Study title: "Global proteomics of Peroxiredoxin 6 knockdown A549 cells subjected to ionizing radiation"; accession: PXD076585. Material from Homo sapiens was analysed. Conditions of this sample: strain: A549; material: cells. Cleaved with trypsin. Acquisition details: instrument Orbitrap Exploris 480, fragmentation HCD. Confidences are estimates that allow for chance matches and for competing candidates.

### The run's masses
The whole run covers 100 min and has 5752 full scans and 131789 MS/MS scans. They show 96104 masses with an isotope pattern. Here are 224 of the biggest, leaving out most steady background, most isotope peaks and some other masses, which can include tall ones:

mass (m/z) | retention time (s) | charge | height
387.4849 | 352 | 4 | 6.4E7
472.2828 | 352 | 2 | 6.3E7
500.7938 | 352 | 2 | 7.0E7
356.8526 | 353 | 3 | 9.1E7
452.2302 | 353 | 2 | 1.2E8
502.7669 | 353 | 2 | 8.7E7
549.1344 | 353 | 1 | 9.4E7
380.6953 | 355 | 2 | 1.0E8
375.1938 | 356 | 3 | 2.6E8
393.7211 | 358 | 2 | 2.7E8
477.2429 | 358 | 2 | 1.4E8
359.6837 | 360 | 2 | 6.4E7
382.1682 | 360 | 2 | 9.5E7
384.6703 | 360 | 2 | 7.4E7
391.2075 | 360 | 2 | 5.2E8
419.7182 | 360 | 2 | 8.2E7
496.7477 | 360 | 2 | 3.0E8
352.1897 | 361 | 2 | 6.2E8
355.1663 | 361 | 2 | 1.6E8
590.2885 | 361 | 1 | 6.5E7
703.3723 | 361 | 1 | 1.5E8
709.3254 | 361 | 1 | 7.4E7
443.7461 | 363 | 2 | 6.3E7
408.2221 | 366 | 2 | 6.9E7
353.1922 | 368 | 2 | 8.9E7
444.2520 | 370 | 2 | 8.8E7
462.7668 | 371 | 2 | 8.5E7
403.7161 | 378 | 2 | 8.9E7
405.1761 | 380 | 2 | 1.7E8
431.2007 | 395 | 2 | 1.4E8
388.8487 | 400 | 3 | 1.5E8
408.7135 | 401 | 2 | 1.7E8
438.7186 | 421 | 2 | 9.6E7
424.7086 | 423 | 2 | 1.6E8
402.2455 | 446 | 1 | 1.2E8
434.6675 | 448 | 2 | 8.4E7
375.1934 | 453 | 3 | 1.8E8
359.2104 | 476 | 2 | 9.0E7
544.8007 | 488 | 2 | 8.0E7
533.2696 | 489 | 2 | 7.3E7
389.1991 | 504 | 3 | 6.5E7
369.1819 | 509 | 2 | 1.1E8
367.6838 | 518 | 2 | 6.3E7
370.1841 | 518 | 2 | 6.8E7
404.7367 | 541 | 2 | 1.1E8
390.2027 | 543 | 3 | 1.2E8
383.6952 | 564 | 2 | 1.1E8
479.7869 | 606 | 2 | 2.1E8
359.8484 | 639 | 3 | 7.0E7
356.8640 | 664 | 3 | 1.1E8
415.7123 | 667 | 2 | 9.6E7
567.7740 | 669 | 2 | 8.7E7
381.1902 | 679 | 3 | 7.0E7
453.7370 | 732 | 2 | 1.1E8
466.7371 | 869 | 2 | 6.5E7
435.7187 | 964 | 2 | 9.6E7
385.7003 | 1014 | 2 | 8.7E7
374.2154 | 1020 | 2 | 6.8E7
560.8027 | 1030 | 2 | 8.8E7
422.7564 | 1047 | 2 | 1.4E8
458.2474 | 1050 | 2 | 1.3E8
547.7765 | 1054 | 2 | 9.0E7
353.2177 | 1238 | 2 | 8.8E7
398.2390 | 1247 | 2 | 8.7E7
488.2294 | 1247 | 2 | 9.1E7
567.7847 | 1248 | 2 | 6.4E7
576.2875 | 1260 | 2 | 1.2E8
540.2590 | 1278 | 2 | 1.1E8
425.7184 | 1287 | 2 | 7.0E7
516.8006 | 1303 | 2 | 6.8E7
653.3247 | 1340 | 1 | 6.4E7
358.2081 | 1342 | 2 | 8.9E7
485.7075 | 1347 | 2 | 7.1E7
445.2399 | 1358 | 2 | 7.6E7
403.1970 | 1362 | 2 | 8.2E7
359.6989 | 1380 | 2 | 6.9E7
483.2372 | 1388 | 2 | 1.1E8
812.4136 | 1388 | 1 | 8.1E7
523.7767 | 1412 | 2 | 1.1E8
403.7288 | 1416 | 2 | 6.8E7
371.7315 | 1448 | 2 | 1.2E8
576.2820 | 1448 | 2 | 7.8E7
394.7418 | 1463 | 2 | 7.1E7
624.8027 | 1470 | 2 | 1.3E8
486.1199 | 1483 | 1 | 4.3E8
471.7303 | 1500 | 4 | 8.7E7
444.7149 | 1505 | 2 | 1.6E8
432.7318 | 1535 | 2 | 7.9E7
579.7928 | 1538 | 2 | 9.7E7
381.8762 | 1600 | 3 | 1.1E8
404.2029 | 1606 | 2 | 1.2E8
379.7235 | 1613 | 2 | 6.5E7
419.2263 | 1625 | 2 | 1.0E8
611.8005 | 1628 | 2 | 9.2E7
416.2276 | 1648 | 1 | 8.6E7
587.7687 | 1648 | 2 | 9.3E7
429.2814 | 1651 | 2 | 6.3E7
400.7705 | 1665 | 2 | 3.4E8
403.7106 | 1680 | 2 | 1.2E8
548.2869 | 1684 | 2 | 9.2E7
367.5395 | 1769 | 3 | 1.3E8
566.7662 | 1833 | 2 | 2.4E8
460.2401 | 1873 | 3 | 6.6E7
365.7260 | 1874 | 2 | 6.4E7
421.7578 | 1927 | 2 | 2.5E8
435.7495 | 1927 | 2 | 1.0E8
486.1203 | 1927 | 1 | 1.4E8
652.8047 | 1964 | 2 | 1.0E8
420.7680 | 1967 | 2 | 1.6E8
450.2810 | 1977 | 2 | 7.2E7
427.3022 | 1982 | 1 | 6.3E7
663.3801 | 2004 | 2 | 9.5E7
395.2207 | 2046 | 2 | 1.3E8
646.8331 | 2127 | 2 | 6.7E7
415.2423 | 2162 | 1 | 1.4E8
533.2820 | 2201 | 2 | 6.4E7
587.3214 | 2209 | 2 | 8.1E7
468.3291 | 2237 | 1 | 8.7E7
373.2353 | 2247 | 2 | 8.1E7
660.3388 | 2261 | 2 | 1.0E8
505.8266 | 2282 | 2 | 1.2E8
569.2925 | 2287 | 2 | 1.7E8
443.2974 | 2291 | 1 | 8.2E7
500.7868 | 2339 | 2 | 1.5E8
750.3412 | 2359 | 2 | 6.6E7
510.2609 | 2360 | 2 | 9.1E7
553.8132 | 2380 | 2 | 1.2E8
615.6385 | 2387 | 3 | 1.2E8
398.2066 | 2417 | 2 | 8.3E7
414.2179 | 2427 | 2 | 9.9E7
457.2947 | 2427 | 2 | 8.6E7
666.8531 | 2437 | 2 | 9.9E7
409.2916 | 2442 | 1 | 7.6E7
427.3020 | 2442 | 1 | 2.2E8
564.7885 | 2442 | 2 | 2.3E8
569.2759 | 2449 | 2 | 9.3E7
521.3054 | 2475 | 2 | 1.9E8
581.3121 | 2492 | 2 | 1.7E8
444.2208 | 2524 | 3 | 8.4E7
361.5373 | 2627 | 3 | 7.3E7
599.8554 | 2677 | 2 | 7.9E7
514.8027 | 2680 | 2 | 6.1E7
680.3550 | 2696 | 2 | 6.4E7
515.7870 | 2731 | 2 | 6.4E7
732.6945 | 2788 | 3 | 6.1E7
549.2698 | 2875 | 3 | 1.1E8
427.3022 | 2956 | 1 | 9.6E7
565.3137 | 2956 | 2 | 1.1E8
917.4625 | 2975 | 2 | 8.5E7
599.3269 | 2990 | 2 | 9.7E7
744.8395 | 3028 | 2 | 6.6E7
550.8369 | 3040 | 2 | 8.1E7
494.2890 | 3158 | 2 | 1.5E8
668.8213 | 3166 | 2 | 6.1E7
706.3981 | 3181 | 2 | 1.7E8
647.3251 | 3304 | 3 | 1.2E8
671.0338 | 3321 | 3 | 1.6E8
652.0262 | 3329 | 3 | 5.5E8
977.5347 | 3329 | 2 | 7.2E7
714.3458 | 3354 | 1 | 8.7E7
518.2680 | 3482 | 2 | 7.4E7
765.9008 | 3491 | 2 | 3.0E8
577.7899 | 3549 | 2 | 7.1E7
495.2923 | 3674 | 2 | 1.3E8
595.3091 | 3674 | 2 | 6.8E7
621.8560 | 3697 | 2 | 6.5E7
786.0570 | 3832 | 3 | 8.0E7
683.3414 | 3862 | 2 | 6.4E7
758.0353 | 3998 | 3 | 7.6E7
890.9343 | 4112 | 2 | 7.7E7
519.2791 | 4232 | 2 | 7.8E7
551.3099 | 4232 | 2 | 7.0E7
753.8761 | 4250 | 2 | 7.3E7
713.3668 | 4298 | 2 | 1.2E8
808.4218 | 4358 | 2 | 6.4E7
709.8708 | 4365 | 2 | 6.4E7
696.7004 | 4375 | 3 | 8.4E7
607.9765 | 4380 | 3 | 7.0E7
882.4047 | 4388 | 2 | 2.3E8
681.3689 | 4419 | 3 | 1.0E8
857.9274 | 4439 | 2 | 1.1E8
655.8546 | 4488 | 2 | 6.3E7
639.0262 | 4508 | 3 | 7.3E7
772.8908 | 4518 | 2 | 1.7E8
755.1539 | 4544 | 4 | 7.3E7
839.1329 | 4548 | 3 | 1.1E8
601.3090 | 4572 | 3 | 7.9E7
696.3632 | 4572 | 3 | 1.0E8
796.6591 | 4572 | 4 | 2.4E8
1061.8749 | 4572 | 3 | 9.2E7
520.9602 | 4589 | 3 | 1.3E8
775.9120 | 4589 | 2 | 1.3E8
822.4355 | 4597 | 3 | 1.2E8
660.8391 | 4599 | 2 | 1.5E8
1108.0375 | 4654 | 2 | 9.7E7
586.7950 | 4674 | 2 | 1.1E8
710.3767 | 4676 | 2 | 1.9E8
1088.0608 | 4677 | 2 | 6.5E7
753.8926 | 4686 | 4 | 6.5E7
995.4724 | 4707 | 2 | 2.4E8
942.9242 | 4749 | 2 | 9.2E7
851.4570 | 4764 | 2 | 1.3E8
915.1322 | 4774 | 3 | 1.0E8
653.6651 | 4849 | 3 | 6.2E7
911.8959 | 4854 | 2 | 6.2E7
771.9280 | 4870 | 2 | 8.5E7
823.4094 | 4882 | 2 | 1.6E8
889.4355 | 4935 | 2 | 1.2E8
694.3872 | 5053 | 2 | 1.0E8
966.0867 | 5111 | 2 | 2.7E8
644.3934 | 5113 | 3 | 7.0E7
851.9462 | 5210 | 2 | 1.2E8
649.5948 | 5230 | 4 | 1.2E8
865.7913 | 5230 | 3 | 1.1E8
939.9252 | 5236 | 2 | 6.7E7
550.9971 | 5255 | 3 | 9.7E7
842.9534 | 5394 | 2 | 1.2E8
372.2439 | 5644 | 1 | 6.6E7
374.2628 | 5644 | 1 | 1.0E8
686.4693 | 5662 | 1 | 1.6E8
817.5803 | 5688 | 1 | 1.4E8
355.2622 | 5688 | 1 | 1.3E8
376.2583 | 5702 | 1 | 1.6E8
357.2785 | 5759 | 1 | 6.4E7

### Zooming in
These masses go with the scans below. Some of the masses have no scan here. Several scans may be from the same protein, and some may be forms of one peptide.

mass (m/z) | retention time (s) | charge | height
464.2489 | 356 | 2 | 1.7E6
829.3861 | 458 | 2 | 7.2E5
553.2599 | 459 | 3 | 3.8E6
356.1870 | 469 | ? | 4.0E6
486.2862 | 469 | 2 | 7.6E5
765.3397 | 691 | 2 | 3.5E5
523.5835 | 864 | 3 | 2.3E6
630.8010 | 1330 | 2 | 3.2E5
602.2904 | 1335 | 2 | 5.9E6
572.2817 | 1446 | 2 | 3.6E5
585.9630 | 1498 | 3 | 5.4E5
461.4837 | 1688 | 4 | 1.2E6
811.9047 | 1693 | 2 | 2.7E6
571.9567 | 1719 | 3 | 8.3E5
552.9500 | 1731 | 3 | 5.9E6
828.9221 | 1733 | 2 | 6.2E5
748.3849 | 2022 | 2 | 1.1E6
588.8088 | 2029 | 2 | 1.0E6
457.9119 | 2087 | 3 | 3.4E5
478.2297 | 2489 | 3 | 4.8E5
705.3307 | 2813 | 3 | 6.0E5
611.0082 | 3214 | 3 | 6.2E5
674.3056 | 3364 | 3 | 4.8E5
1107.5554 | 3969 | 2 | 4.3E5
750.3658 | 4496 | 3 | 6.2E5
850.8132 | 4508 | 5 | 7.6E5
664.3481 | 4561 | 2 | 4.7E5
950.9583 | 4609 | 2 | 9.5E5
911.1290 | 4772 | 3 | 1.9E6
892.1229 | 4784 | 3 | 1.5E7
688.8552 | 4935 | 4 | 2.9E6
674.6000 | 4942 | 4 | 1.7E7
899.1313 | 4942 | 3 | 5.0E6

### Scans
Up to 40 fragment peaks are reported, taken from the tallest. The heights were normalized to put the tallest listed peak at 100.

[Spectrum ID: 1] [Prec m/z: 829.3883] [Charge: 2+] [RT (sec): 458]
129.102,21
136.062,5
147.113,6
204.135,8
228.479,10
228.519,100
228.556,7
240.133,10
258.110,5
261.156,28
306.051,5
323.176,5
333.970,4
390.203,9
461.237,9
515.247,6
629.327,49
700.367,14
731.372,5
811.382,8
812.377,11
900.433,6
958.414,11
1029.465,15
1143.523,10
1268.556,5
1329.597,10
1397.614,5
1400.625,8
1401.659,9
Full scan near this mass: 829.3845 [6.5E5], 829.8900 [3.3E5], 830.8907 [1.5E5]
Assignments: 147.113 (y1), 204.135 (y2), 261.156 (y3), 390.203 (y4), 461.237 (y5), 629.327 (y7), 700.367 (y8), 900.433 (y10), 1143.523 (y13), 1329.597 (y15), 1400.625 (y16), 515.247 (b5), 958.414 (b10), 1029.465 (b11), 1268.556 (b14), 1397.614 (b15), 129.102 (y1-H2O), 811.382 (y9-H2O), 812.377 (y9-NH3), 240.133 (b2-H2O), 258.110 (int. EAG)
Possible peptides: {"KEAGEGGEAEAPAAEGGK": "very high"}

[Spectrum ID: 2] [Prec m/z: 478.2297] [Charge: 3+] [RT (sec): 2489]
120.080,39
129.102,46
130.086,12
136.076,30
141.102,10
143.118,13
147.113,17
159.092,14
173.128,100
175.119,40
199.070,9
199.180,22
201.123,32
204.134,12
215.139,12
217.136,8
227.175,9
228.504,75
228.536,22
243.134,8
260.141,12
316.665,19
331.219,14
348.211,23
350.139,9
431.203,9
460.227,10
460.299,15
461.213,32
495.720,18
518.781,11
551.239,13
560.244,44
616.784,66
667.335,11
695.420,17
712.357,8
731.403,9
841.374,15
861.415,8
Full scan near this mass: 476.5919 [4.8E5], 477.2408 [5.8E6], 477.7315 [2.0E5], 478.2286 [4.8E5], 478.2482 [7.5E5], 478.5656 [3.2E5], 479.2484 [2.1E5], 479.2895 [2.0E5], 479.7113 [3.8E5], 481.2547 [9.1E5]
Assignments: 175.119 (y1), 331.219 (y2), 316.665 (y4(2+)), 431.203 (y7(2+)), 495.720 (y8(2+)), 560.244 (y9(2+)), 616.784 (y10(2+)), 201.123 (b2), 551.239 (y9-H2O(2+)), 173.128 (a2), 199.180 (int. LI-CO), 215.139 (int. IE-CO), 227.175 (int. LI), 243.134 (int. IE), 159.092 (Imm-W)
Possible peptides: {"SLIEEGGDWDRR": "very high"}

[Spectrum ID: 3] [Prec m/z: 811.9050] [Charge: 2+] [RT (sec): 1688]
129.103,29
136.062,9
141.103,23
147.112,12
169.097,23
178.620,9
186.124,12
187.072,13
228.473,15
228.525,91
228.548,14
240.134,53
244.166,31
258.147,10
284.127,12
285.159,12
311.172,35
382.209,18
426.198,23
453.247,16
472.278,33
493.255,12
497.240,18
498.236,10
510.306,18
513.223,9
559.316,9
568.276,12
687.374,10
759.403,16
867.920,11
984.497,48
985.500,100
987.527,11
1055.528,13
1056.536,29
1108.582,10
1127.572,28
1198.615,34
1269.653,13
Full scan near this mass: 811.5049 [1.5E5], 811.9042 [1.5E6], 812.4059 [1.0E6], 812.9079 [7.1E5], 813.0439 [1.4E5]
Assignments: 147.112 (y1), 472.278 (y4), 559.316 (y5), 687.374 (y7), 984.497 (y10), 1055.528 (y11), 187.072 (b2), 284.127 (b3), 426.198 (b5), 497.240 (b6), 568.276 (b7), 129.103 (y1-H2O), 258.147 (y2-H2O), 1108.582 (y12-H2O), 240.134 (int. PAA), 285.159 (int. AAAA), 311.172 (int. PAAA), 382.209 (int. PAAAA), 453.247 (int. PAAAAA)
Possible peptides: {"GEPAAAAAPEAGASPVEK": "very high"}

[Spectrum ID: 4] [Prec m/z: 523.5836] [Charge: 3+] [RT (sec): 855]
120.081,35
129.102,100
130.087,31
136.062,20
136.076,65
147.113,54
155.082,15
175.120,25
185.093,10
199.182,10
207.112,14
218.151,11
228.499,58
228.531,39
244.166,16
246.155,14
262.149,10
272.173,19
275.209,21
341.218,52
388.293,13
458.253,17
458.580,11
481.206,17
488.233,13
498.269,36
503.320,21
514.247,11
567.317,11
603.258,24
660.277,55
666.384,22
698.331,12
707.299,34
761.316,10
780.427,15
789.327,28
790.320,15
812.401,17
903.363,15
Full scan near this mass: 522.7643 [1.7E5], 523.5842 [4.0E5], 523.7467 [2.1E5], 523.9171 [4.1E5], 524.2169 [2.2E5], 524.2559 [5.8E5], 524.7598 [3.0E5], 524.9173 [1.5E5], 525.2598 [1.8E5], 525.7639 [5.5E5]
Assignments: 147.113 (y1), 275.209 (y2), 388.293 (y3), 503.320 (y4), 666.384 (y5), 780.427 (y6), 488.233 (b4), 603.258 (b5), 660.277 (b6), 789.327 (b7), 903.363 (b8), 129.102 (y1-H2O), 130.087 (y1-NH3), 136.062 (b2-NH3(2+)), 136.076 (Imm-Y)
Possible peptides: {"MRAEDGENYDIKK": "very high"}

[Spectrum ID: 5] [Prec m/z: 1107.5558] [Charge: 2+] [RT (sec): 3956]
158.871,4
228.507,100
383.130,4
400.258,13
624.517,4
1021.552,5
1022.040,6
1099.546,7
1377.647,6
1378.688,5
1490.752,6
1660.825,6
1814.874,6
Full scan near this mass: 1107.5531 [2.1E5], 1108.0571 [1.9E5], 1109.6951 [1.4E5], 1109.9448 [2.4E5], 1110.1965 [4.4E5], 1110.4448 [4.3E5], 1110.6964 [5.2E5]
Assignments: 400.258 (y4), 1377.647 (y12), 1490.752 (y13), 1660.825 (y15), 1021.552 (y19(2+)), 1814.874 (b17), 1099.546 (y10-NH3)
Possible peptides: {"GDGPVQGIINFEQKESN[+0.9840]GPVK": "moderate", "GDGPVQGIIN[+0.9840]FEQKESNGPVK": "very low"}

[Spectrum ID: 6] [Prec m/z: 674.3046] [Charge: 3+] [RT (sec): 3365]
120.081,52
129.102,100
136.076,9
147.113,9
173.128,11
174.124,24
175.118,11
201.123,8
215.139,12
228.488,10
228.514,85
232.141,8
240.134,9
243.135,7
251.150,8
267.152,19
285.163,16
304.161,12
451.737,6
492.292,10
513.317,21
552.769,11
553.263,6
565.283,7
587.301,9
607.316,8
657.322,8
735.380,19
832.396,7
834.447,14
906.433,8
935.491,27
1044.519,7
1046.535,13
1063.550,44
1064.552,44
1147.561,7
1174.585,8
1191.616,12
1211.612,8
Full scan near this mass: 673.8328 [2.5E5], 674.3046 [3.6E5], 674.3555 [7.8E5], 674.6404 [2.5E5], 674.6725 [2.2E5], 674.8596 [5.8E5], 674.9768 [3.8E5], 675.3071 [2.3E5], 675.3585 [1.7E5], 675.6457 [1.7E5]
Assignments: 175.118 (y1), 513.317 (y5), 906.433 (y8), 267.152 (a2), 120.081 (Imm-F), 136.076 (Imm-Y)
Possible peptides: {"FFDANYDGK[+57.0215]DYDPVAAR": "very low", "[+57.0215]-FFDANYDGKDYDPVAAR": "very low", "FFDANYD[+57.0215]GKDYDPVAAR": "very low", "FFD[+57.0215]ANYDGKDYDPVAAR": "very low"}

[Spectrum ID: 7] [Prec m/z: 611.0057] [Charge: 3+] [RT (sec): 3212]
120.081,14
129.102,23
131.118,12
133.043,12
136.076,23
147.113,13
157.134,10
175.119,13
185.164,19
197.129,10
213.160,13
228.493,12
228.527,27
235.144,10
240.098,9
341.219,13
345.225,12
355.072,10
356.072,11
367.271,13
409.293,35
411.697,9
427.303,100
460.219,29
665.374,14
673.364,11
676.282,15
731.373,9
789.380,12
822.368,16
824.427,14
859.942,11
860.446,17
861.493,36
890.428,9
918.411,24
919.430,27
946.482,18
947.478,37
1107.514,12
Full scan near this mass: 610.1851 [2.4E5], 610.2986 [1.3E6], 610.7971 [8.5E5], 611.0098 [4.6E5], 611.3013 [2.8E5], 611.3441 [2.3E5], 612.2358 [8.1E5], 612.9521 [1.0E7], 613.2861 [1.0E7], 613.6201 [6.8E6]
Assignments: -
Possible peptides: no peptide assigned

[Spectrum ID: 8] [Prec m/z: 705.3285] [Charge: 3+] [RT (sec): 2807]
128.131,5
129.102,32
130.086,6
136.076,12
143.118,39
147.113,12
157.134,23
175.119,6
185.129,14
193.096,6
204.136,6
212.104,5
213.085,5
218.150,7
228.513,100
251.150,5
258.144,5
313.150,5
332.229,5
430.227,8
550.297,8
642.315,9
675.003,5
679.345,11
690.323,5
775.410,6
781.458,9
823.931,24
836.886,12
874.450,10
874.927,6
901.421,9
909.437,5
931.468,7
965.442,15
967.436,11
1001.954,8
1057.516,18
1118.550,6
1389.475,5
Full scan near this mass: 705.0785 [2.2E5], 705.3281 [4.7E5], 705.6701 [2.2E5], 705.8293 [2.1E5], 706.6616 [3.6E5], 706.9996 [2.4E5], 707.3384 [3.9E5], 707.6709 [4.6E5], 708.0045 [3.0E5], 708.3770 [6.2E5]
Assignments: 147.113 (y1), 332.229 (y2), 550.297 (y4), 679.345 (y5), 836.886 (y13(2+)), 965.442 (y15(2+)), 185.129 (b2), 642.315 (b6), 129.102 (y1-H2O), 130.086 (y1-NH3), 157.134 (a2), 136.076 (Imm-Y)
Possible peptides: {"LAEQAERYDEMVESMK[+57.0215]K": "low"}

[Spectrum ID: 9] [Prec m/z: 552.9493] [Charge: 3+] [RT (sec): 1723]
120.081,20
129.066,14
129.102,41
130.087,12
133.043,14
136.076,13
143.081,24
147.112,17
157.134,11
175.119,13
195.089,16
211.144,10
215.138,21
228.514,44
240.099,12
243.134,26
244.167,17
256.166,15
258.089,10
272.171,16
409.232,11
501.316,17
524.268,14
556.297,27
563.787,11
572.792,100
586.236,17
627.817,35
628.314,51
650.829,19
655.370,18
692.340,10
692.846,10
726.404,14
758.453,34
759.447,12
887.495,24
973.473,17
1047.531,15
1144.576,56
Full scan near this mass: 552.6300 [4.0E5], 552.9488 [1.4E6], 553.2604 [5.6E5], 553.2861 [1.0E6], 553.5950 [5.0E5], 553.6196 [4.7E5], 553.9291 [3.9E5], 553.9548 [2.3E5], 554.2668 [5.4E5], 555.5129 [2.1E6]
Assignments: 147.112 (y1), 244.167 (y2), 501.316 (y4), 758.453 (y7), 887.495 (y8), 1047.531 (y9), 524.268 (y9(2+)), 1144.576 (y10), 572.792 (y10(2+)), 143.081 (b2), 256.166 (b3), 129.102 (y1-H2O), 130.087 (y1-NH3), 563.787 (y10-H2O(2+)), 627.817 (y11-H2O(2+)), 628.314 (y11-NH3(2+)), 692.340 (y12-H2O(2+)), 215.138 (int. LT), 243.134 (int. LE), 258.089 (int. PC[+57.0215]), 133.043 (Imm-C(cam)), 692.846 (y12-H2O(2+) M+1)
Possible peptides: {"AALEQPC[+57.0215]EGSLTRPK": "very high"}
Probable co-eluting peptide: GHYNNVSC[+57.0215]AVFHPR, charge 3, m/z 553.26; its peaks: 175.119 (y1), 195.089 (b2), 272.171 (y2), 409.232 (y3), 556.297 (y4), 586.236 (b5), 655.370 (y5), 726.404 (y6), 973.473 (y8)

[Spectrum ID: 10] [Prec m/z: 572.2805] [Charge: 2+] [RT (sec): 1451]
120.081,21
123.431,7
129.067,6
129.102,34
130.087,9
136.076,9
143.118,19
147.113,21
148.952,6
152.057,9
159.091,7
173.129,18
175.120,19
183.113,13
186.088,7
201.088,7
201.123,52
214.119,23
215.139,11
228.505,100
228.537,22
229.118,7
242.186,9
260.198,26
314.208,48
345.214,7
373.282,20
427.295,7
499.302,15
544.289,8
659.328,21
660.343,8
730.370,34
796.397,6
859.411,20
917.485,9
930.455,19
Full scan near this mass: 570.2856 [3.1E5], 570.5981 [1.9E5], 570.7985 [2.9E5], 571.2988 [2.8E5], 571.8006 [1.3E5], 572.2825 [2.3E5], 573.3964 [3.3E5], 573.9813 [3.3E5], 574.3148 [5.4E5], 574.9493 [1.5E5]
Assignments: 175.120 (y1), 499.302 (y4), 659.328 (y5), 730.370 (y6), 859.411 (y7), 930.455 (y8), 214.119 (b3)
Possible peptides: {"GGVAEAC[+57.0215]PNIR": "very high"}

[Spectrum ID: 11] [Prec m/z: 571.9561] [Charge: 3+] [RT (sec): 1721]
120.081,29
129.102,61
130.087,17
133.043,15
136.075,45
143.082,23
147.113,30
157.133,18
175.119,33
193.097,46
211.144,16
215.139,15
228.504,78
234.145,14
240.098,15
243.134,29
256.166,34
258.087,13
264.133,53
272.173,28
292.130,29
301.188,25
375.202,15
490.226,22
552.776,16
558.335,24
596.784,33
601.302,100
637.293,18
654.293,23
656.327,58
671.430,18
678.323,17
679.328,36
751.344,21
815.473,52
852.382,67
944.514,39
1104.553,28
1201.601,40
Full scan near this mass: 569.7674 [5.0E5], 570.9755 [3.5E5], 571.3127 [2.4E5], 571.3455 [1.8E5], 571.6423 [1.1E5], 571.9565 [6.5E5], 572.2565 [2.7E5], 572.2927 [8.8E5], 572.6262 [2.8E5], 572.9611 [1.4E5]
Assignments: -
Possible peptides: unknown

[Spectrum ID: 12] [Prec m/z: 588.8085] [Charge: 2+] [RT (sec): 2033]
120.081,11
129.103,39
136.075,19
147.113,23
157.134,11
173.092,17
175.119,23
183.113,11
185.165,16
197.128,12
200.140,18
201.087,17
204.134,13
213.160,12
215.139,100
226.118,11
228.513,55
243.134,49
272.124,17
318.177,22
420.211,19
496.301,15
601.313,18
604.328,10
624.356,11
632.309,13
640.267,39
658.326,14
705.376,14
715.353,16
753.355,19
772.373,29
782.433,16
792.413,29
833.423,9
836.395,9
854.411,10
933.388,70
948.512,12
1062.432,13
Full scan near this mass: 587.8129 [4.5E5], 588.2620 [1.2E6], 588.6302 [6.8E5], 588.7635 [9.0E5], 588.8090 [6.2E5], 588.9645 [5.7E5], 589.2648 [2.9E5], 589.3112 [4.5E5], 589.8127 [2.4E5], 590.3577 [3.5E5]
Assignments: 147.113 (y1), 420.211 (y3), 604.328 (y5), 705.376 (y6), 792.413 (y7), 201.087 (b2), 272.124 (b3), 129.103 (y1-H2O), 173.092 (a2)
Possible peptides: {"EAALSTALSE[+57.0215]K": "moderate"}

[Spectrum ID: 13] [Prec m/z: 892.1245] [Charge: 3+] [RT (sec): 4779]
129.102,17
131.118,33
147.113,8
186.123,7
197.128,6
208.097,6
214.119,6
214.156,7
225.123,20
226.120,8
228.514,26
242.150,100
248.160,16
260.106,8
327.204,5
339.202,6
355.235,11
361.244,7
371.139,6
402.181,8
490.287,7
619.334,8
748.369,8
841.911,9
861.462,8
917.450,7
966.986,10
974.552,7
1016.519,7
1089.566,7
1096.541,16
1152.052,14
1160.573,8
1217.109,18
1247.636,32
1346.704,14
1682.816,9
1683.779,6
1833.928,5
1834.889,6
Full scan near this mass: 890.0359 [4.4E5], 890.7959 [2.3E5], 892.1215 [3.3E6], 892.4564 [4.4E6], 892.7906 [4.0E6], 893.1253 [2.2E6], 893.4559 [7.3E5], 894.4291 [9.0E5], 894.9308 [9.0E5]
Assignments: 147.113 (y1), 248.160 (y2), 361.244 (y3), 490.287 (y4), 619.334 (y5), 748.369 (y6), 861.462 (y7), 974.552 (y8), 1089.566 (y9), 1247.636 (y11), 1346.704 (y12), 917.450 (y16(2+)), 966.986 (y17(2+)), 1016.519 (y18(2+)), 1096.541 (y19(2+)), 1160.573 (y20(2+)), 1217.109 (y21(2+)), 242.150 (b2), 355.235 (b3), 129.102 (y1-H2O), 1152.052 (y20-NH3(2+)), 225.123 (b2-NH3), 1682.816 (b15-H2O), 1683.779 (b15-NH3), 841.911 (b15-H2O(2+)), 214.156 (a2), 260.106 (int. C[+57.0215]V), 402.181 (int. IQC[+57.0215])
Possible peptides: {"LQIQC[+57.0215]VVEDDKVGTDLLEEEITK": "very high"}

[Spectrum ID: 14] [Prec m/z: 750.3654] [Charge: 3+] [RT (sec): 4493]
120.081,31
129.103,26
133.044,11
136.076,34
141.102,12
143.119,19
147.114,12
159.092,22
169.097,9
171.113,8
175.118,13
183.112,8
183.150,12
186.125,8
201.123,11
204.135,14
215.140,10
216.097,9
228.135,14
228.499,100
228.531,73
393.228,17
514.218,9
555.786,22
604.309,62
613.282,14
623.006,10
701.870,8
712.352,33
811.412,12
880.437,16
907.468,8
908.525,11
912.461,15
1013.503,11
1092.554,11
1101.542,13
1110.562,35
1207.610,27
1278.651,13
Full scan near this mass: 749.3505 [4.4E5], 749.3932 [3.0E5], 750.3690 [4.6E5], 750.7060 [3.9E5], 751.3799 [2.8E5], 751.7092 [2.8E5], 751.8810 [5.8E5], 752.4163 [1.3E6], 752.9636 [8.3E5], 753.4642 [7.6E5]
Assignments: 175.118 (y1), 393.228 (y3), 912.461 (y7), 1013.503 (y8), 1110.562 (y9), 555.786 (y9(2+)), 1207.610 (y10), 604.309 (y10(2+)), 1278.651 (y11), 613.282 (b6), 712.352 (b7), 811.412 (b8), 1092.554 (y9-H2O), 141.102 (int. PA-CO), 169.097 (int. PA), 514.218 (int. PADTE), 120.081 (Imm-F), 133.044 (Imm-C(cam)), 136.076 (Imm-Y)
Possible peptides: {"VPADTEVVC[+57.0215]APPTAYID[+57.0215]FAR": "moderate"}

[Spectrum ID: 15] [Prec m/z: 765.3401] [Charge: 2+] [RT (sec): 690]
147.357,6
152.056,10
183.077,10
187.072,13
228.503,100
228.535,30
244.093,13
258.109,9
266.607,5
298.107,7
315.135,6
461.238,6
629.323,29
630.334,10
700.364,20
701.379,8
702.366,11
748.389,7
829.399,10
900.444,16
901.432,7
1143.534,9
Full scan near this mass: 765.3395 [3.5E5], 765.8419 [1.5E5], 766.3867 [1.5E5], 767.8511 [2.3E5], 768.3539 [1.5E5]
Compared with scan 1, the neutral mass is about 128.10 Da lighter. Shared peaks include scan 1's y5, y7, y8, y10 and y13.
Assignments: 461.238 (y5), 629.323 (y7), 700.364 (y8), 829.399 (y9), 900.444 (y10), 1143.534 (y13), 258.109 (b3), 183.077 (b2-H2O), 244.093 (int. GEG)
Possible peptides: {"EAGEGGEAEAPAAEGGK": "high"}

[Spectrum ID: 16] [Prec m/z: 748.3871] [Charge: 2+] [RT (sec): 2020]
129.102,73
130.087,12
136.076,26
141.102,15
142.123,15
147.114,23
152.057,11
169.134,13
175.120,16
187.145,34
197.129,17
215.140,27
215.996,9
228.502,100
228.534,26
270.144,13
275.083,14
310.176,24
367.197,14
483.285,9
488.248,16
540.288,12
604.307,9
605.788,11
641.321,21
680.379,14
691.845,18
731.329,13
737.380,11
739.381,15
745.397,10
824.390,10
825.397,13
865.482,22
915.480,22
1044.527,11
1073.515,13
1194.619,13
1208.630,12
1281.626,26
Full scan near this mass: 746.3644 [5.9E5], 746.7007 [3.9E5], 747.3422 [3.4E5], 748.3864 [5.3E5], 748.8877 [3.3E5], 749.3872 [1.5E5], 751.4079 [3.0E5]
Assignments: 147.114 (y1), 310.176 (y2), 737.380 (y5), 865.482 (y6), 540.288 (y8(2+)), 1194.619 (y9), 1281.626 (y10), 641.321 (y10(2+)), 691.845 (y11(2+)), 215.140 (b2), 1073.515 (b9), 129.102 (y1-H2O), 130.087 (y1-NH3), 197.129 (b2-H2O), 187.145 (a2), 739.381 (precursor-H2O(2+)), 136.076 (Imm-Y)
Possible peptides: {"LTSDDVKE[+57.0215]QIYK": "moderate", "LTSDDVK[+57.0215]EQIYK": "very low"}

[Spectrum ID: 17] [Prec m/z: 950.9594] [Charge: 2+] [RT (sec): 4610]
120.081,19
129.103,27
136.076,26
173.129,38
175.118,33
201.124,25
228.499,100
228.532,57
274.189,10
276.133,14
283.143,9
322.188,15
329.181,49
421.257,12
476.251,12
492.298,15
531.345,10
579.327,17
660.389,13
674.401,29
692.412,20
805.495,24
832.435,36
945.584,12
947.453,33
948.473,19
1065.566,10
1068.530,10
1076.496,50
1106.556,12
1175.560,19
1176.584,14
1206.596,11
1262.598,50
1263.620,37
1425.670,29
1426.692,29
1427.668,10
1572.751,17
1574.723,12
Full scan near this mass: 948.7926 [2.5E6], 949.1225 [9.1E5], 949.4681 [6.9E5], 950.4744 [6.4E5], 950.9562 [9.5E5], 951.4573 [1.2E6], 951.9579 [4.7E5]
Assignments: 175.118 (y1), 274.189 (y2), 660.389 (y5), 832.435 (y7), 947.453 (y8), 1076.496 (y9), 1175.560 (y10), 1262.598 (y11), 1425.670 (y12), 1572.751 (y13), 201.124 (b2), 329.181 (b3), 476.251 (b4), 173.129 (a2), 276.133 (int. QF), 120.081 (Imm-F), 136.076 (Imm-Y)
Possible peptides: {"SLQFYSVEN[+0.9840]GDC[+57.0215]LLVR": "very high"}

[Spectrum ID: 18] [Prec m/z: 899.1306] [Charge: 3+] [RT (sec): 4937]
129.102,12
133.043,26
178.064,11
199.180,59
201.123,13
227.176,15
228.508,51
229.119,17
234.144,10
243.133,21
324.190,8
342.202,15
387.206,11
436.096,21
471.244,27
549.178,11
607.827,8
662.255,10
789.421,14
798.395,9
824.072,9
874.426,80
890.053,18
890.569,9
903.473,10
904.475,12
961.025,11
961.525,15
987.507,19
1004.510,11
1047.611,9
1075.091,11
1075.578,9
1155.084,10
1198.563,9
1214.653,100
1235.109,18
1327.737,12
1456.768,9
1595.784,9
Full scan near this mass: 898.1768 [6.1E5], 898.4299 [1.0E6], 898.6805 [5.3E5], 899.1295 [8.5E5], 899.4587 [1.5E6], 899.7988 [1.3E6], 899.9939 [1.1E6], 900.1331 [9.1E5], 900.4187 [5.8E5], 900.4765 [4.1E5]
Assignments: 234.144 (y2), 874.426 (y9), 987.507 (y10), 904.475 (y17(2+)), 961.025 (y18(2+)), 1075.091 (y20(2+)), 1155.084 (y21(2+)), 1235.109 (y22(2+)), 227.176 (b2), 387.206 (b3), 662.255 (b5), 1595.784 (b13), 798.395 (b13(2+)), 129.102 (y1-H2O), 199.180 (a2), 436.096 (int. C[+57.0215]C[+57.0215]D), 549.178 (int. IC[+57.0215]C[+57.0215]D), 133.043 (Imm-C(cam)), 961.525 (y18(2+) M+1)
Possible peptides: {"LIC[+57.0215]C[+57.0215]DILDVLDKHLIPAANTGESK": "high"}
Probable co-eluting peptide: EVIELPLTNPELFQR, charge 2, m/z 899.49; its peaks: 229.119 (b2), 342.202 (b3), 471.244 (b4), 789.421 (y6), 1004.510 (y8), 1214.653 (y10), 1327.737 (y11), 1456.768 (y12)

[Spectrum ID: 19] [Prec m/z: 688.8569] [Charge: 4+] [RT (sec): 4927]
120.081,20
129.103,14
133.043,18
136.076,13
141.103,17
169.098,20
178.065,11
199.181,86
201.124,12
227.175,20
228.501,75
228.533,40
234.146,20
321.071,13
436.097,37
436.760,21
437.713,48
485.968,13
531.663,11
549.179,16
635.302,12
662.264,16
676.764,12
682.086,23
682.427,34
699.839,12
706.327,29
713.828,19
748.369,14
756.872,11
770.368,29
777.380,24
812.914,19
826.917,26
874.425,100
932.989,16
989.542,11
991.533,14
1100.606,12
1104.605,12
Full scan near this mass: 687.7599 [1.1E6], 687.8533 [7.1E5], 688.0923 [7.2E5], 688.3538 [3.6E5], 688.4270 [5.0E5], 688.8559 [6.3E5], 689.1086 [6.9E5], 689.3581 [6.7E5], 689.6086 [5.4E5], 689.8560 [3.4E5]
Assignments: 234.146 (y2), 635.302 (y6), 706.327 (y7), 777.380 (y8), 874.425 (y9), 437.713 (y9(2+)), 1100.606 (y11), 932.989 (y17(2+)), 989.542 (y18(2+)), 227.175 (b2), 662.264 (b5), 826.917 (b13(2+)), 129.103 (y1-H2O), 199.181 (a2), 141.103 (int. PA-CO), 169.098 (int. PA), 321.071 (int. C[+57.0215]C[+57.0215]), 436.097 (int. C[+57.0215]C[+57.0215]D), 549.179 (int. IC[+57.0215]C[+57.0215]D), 133.043 (Imm-C(cam))
Possible peptides: {"LIC[+57.0215]C[+57.0215]DILDVLDK[+57.0215]HLIPAANTGESK": "very low", "LIC[+57.0215]C[+57.0215]DILDVLDKH[+57.0215]LIPAANTGESK": "very low", "LIC[+57.0215]C[+57.0215]DILD[+57.0215]VLDKHLIPAANTGESK": "very low", "LIC[+57.0215]C[+57.0215]DILDVLD[+57.0215]KHLIPAANTGESK": "very low"}

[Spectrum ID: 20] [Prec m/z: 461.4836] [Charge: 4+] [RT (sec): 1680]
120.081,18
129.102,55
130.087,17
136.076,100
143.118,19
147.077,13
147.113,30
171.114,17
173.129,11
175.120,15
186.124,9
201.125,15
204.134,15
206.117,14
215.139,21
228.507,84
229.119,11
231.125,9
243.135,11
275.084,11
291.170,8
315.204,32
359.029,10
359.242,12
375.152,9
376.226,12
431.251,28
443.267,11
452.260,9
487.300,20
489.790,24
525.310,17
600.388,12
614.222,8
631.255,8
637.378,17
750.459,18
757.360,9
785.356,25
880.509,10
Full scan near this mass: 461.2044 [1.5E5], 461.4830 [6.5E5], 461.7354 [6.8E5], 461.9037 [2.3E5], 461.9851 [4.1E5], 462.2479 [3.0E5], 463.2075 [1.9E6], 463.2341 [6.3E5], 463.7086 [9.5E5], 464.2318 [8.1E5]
Assignments: 147.113 (y1), 315.204 (y3), 452.260 (y4), 637.378 (y6), 750.459 (y7), 489.790 (y9(2+)), 525.310 (y10(2+)), 243.135 (b2), 631.255 (b5), 129.102 (y1-H2O), 130.087 (y1-NH3), 201.125 (y2-NH3), 431.251 (y8-H2O(2+)), 614.222 (b5-NH3), 215.139 (a2), 143.118 (int. AV-CO), 171.114 (int. AV), 186.124 (int. GK), 229.119 (int. VE), 136.076 (Imm-Y)
Possible peptides: {"LENC[+57.0215]NYAVELGKHPAK": "very high"}

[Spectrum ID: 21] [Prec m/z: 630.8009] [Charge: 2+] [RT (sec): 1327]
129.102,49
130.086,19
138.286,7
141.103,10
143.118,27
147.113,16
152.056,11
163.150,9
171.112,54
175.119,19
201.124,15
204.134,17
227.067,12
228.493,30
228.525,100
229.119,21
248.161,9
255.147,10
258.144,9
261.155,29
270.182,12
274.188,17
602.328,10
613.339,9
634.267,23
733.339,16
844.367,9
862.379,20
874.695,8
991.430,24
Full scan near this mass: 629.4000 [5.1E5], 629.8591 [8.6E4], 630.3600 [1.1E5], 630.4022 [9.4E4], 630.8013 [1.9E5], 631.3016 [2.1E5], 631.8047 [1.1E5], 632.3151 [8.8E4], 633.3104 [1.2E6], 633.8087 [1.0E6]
Assignments: 147.113 (y1), 204.134 (y2), 634.267 (y5), 733.339 (y6), 862.379 (y7), 991.430 (y8), 171.112 (b2), 270.182 (b3), 129.102 (y1-H2O), 130.086 (y1-NH3), 844.367 (y7-H2O), 143.118 (a2)
Possible peptides: {"VAVEEVDEE[+57.0215]GK": "very low", "VAVEEVDE[+57.0215]EGK": "very low", "VAVEEVD[+57.0215]EEGK": "very low"}

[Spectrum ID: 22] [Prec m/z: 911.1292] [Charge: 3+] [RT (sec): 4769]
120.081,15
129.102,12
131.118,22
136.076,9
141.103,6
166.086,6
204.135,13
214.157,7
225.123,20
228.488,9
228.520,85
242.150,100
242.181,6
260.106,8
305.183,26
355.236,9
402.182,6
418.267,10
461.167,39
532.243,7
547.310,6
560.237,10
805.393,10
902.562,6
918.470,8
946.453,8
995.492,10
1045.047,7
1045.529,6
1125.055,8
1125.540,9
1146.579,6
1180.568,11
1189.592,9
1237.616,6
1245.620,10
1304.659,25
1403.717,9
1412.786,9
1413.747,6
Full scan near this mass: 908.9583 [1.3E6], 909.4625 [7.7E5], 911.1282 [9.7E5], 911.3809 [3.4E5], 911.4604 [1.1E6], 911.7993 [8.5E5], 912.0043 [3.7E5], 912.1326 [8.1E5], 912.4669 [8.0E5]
Assignments: -
Possible peptides: unassigned

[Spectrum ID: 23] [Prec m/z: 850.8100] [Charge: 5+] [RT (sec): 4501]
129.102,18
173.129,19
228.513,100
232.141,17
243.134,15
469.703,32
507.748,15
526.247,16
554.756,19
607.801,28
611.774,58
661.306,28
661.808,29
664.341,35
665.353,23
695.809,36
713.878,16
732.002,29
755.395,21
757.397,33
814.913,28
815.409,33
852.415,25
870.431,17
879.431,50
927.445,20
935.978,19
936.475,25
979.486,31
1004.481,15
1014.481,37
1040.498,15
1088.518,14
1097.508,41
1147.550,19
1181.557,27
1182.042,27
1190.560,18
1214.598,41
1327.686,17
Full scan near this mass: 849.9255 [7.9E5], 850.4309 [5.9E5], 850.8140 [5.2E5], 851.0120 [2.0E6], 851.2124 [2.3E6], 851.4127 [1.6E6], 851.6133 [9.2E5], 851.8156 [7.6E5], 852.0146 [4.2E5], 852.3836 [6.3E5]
Assignments: 232.141 (y2), 755.395 (y6), 870.431 (y7), 927.445 (y8), 1014.481 (y9), 507.748 (y9(2+)), 1214.598 (y11), 607.801 (y11(2+)), 1327.686 (y12), 664.341 (y12(2+)), 713.878 (y13(2+)), 757.397 (y14(2+)), 814.913 (y15(2+)), 879.431 (y16(2+)), 935.978 (y17(2+)), 979.486 (y18(2+)), 469.703 (b8(2+)), 526.247 (b9(2+)), 554.756 (b10(2+)), 611.774 (b11(2+)), 661.306 (b12(2+)), 1004.481 (b19(2+)), 1097.508 (b21(2+)), 732.002 (b21(3+)), 1190.560 (b23(2+)), 852.415 (y7-H2O), 1088.518 (b21-H2O(2+)), 1181.557 (b23-H2O(2+)), 1182.042 (b23-NH3(2+)), 243.134 (int. IE), 661.808 (b12(2+) M+1), 815.409 (y15(2+) M+1), 936.475 (y17(2+) M+1)
Possible peptides: {"DEERHVGDLGNVTADKDGVADVSIEDSVISLSGDHC[+57.0215]IIGR": "very high"}

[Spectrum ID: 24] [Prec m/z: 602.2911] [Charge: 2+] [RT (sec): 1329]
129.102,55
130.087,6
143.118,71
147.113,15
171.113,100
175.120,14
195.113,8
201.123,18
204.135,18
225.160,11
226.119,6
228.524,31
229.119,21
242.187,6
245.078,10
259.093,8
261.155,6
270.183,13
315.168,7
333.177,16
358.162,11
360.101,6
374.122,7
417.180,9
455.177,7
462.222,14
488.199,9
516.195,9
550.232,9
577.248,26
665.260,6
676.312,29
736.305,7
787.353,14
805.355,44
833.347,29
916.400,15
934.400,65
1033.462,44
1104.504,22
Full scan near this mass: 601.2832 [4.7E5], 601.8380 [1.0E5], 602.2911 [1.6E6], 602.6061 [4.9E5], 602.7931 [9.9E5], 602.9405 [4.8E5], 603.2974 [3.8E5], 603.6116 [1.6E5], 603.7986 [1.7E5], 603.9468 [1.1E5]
Assignments: 147.113 (y1), 204.135 (y2), 333.177 (y3), 462.222 (y4), 577.248 (y5), 676.312 (y6), 805.355 (y7), 934.400 (y8), 1033.462 (y9), 1104.504 (y10), 171.113 (b2), 270.183 (b3), 129.102 (y1-H2O), 130.087 (y1-NH3), 315.168 (y3-H2O), 787.353 (y7-H2O), 916.400 (y8-H2O), 143.118 (a2), 242.187 (a3), 201.123 (int. VE-CO), 229.119 (int. VE), 245.078 (int. DE), 259.093 (int. EE), 358.162 (int. VEE), 374.122 (int. DEE)
Possible peptides: {"VAVEEVDEEGK": "very high"}

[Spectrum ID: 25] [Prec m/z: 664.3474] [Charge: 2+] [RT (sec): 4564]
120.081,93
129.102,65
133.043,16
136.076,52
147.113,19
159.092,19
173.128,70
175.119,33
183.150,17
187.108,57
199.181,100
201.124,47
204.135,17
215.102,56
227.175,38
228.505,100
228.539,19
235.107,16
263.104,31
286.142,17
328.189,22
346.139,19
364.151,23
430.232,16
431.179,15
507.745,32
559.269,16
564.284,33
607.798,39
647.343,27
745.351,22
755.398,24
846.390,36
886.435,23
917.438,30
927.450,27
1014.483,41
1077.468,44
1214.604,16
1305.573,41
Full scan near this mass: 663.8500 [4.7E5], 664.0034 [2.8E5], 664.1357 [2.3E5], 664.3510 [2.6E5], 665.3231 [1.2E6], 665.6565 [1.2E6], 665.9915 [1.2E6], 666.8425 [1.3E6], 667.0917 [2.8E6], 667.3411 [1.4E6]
Relative to scan 23, this peptide measures about 2922.33 Da lighter. The peaks in common include scan 23's y6, y8, y9, y9(2+), y11 and y11(2+).
Assignments: 175.119 (y1), 755.398 (y6), 927.450 (y8), 1014.483 (y9), 507.745 (y9(2+)), 564.284 (y10(2+)), 1214.604 (y11), 607.798 (y11(2+)), 201.124 (b2), 173.128 (a2), 133.043 (Imm-C(cam))
Possible peptides: {"ISLSGDHC[+57.0215]IIGR": "very high"}

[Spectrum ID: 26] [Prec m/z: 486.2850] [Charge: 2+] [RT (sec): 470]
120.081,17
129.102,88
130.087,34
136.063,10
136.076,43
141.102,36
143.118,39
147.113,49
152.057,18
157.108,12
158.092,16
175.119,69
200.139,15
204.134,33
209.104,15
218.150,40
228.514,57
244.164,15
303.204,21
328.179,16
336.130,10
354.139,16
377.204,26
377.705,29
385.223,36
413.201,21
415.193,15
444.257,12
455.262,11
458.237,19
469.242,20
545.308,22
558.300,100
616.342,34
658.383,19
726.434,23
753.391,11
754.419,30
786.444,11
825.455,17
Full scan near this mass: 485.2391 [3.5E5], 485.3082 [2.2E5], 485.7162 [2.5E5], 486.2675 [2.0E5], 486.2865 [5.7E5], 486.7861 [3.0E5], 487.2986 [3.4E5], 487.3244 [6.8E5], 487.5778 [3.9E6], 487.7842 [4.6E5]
Assignments: 147.113 (y1), 218.150 (y2), 444.257 (b4), 558.300 (b5), 328.179 (b6(2+)), 754.419 (b7), 825.455 (b8), 129.102 (y1-H2O), 130.087 (y1-NH3), 200.139 (y2-H2O)
Possible peptides: {"RISSNPVAK": "very high"}

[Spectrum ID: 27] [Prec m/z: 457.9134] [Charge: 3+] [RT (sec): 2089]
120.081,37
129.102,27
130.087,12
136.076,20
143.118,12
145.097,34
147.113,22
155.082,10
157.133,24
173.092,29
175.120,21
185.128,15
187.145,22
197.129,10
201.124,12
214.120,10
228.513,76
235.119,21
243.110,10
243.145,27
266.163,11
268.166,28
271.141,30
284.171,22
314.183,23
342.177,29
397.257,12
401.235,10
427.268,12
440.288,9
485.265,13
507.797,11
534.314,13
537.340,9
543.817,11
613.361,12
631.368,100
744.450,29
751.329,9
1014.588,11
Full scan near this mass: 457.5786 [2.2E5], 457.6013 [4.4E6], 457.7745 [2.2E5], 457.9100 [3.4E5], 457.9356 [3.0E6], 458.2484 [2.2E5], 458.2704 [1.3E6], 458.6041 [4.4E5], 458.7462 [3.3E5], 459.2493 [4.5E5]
Assignments: 175.120 (y1), 631.368 (b6), 744.450 (b7), 401.235 (b8(2+)), 613.361 (b6-H2O), 120.081 (Imm-F)
Possible peptides: {"KGM[+15.9949]LKGLGDMFR as its M+3 isotope": "very low", "KKQQWEIM[+15.9949]HK": "very low"}

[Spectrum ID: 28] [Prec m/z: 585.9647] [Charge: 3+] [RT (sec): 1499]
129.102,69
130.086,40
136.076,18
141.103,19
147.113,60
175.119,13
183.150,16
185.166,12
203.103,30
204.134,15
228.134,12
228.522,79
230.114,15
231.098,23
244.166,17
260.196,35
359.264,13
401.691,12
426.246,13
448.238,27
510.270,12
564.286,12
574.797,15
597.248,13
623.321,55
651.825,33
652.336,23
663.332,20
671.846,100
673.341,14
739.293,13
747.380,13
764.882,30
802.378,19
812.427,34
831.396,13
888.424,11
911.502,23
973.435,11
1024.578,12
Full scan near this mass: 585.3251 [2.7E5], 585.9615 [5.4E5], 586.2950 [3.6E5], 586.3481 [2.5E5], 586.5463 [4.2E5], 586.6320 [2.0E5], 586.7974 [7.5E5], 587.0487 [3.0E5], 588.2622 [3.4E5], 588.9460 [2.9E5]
Assignments: 175.119 (y1), 426.246 (y4), 652.336 (y6), 510.270 (y10(2+)), 574.797 (y11(2+)), 623.321 (y12(2+)), 671.846 (y13(2+)), 764.882 (y15(2+)), 228.134 (b3), 663.332 (y13-NH3(2+))
Possible peptides: {"AGVGEPPEPGGRPEPGPR": "high"}

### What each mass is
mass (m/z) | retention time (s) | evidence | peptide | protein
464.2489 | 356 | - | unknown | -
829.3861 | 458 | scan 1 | KEAGEGGEAEAPAAEGGK | MARCKS
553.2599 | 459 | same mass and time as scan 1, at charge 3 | KEAGEGGEAEAPAAEGGK | MARCKS
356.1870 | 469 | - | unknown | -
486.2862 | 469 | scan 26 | RISSNPVAK | RNF213
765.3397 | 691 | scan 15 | EAGEGGEAEAPAAEGGK | MARCKS
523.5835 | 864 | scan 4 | MRAEDGENYDIKK | TBCA
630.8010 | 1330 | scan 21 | VAVEEVDEE[+57.0215]GK (only a guess) | LMNA, if the peptide is right
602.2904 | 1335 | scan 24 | VAVEEVDEEGK | LMNA
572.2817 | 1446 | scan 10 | GGVAEAC[+57.0215]PNIR | TBCE
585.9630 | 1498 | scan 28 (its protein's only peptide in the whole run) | AGVGEPPEPGGRPEPGPR | PSME4 (rests on one peptide)
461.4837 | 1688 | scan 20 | LENC[+57.0215]NYAVELGKHPAK | PLS3
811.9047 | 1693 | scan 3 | GEPAAAAAPEAGASPVEK | MARCKS
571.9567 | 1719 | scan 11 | unknown | -
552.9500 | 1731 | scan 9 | AALEQPC[+57.0215]EGSLTRPK | CPLX2
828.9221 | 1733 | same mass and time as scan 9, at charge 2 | AALEQPC[+57.0215]EGSLTRPK | CPLX2
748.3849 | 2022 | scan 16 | LTSDDVKE[+57.0215]QIYK (uncertain) | RPS13, if the peptide is right
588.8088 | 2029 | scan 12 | EAALSTALSE[+57.0215]K (uncertain) | LMNA, if the peptide is right
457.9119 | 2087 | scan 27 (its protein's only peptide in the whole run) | KGM[+15.9949]LKGLGDMFR as its M+3 isotope (only a guess) | PARD3, if the peptide is right (rests on one peptide)
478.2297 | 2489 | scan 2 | SLIEEGGDWDRR | PSMD6
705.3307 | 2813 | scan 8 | LAEQAERYDEMVESMK[+57.0215]K (only a guess) | YWHAE, if the peptide is right
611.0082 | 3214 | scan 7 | unknown | -
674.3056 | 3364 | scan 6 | FFDANYDGK[+57.0215]DYDPVAAR (only a guess) | MAPRE1, if the peptide is right
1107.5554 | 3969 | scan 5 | GDGPVQGIINFEQKESN[+0.9840]GPVK (site uncertain) | SOD1
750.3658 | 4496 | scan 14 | VPADTEVVC[+57.0215]APPTAYID[+57.0215]FAR (uncertain) | TPI1, if the peptide is right
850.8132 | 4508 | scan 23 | DEERHVGDLGNVTADKDGVADVSIEDSVISLSGDHC[+57.0215]IIGR | SOD1
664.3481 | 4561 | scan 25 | ISLSGDHC[+57.0215]IIGR | SOD1
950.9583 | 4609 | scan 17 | SLQFYSVEN[+0.9840]GDC[+57.0215]LLVR | TBCE
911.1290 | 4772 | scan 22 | unknown | -
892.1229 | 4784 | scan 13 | LQIQC[+57.0215]VVEDDKVGTDLLEEEITK | EEF1D
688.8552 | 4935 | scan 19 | LIC[+57.0215]C[+57.0215]DILDVLDK[+57.0215]HLIPAANTGESK (only a guess) | YWHAE, if the peptide is right
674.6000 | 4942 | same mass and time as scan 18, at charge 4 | LIC[+57.0215]C[+57.0215]DILDVLDKHLIPAANTGESK | YWHAE
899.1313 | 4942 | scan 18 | LIC[+57.0215]C[+57.0215]DILDVLDKHLIPAANTGESK | YWHAE

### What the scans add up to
- Scans 1, 3 and 15: 3 peptides of Myristoylated alanine-rich C-kinase substrate (MARCKS, P29966). These scans cover residues 88-105 and 176-193 of its 332 residues.
- Scans 5, 23 and 25: 3 peptides of Superoxide dismutase [Cu-Zn] (SOD1, P00441). These scans cover residues 11-31 and 77-116 of its 154 residues.
- Scans 10 and 17: 2 peptides of Tubulin-specific chaperone E (TBCE, Q15813). These scans cover residues 146-156 and 511-526 of its 527 residues.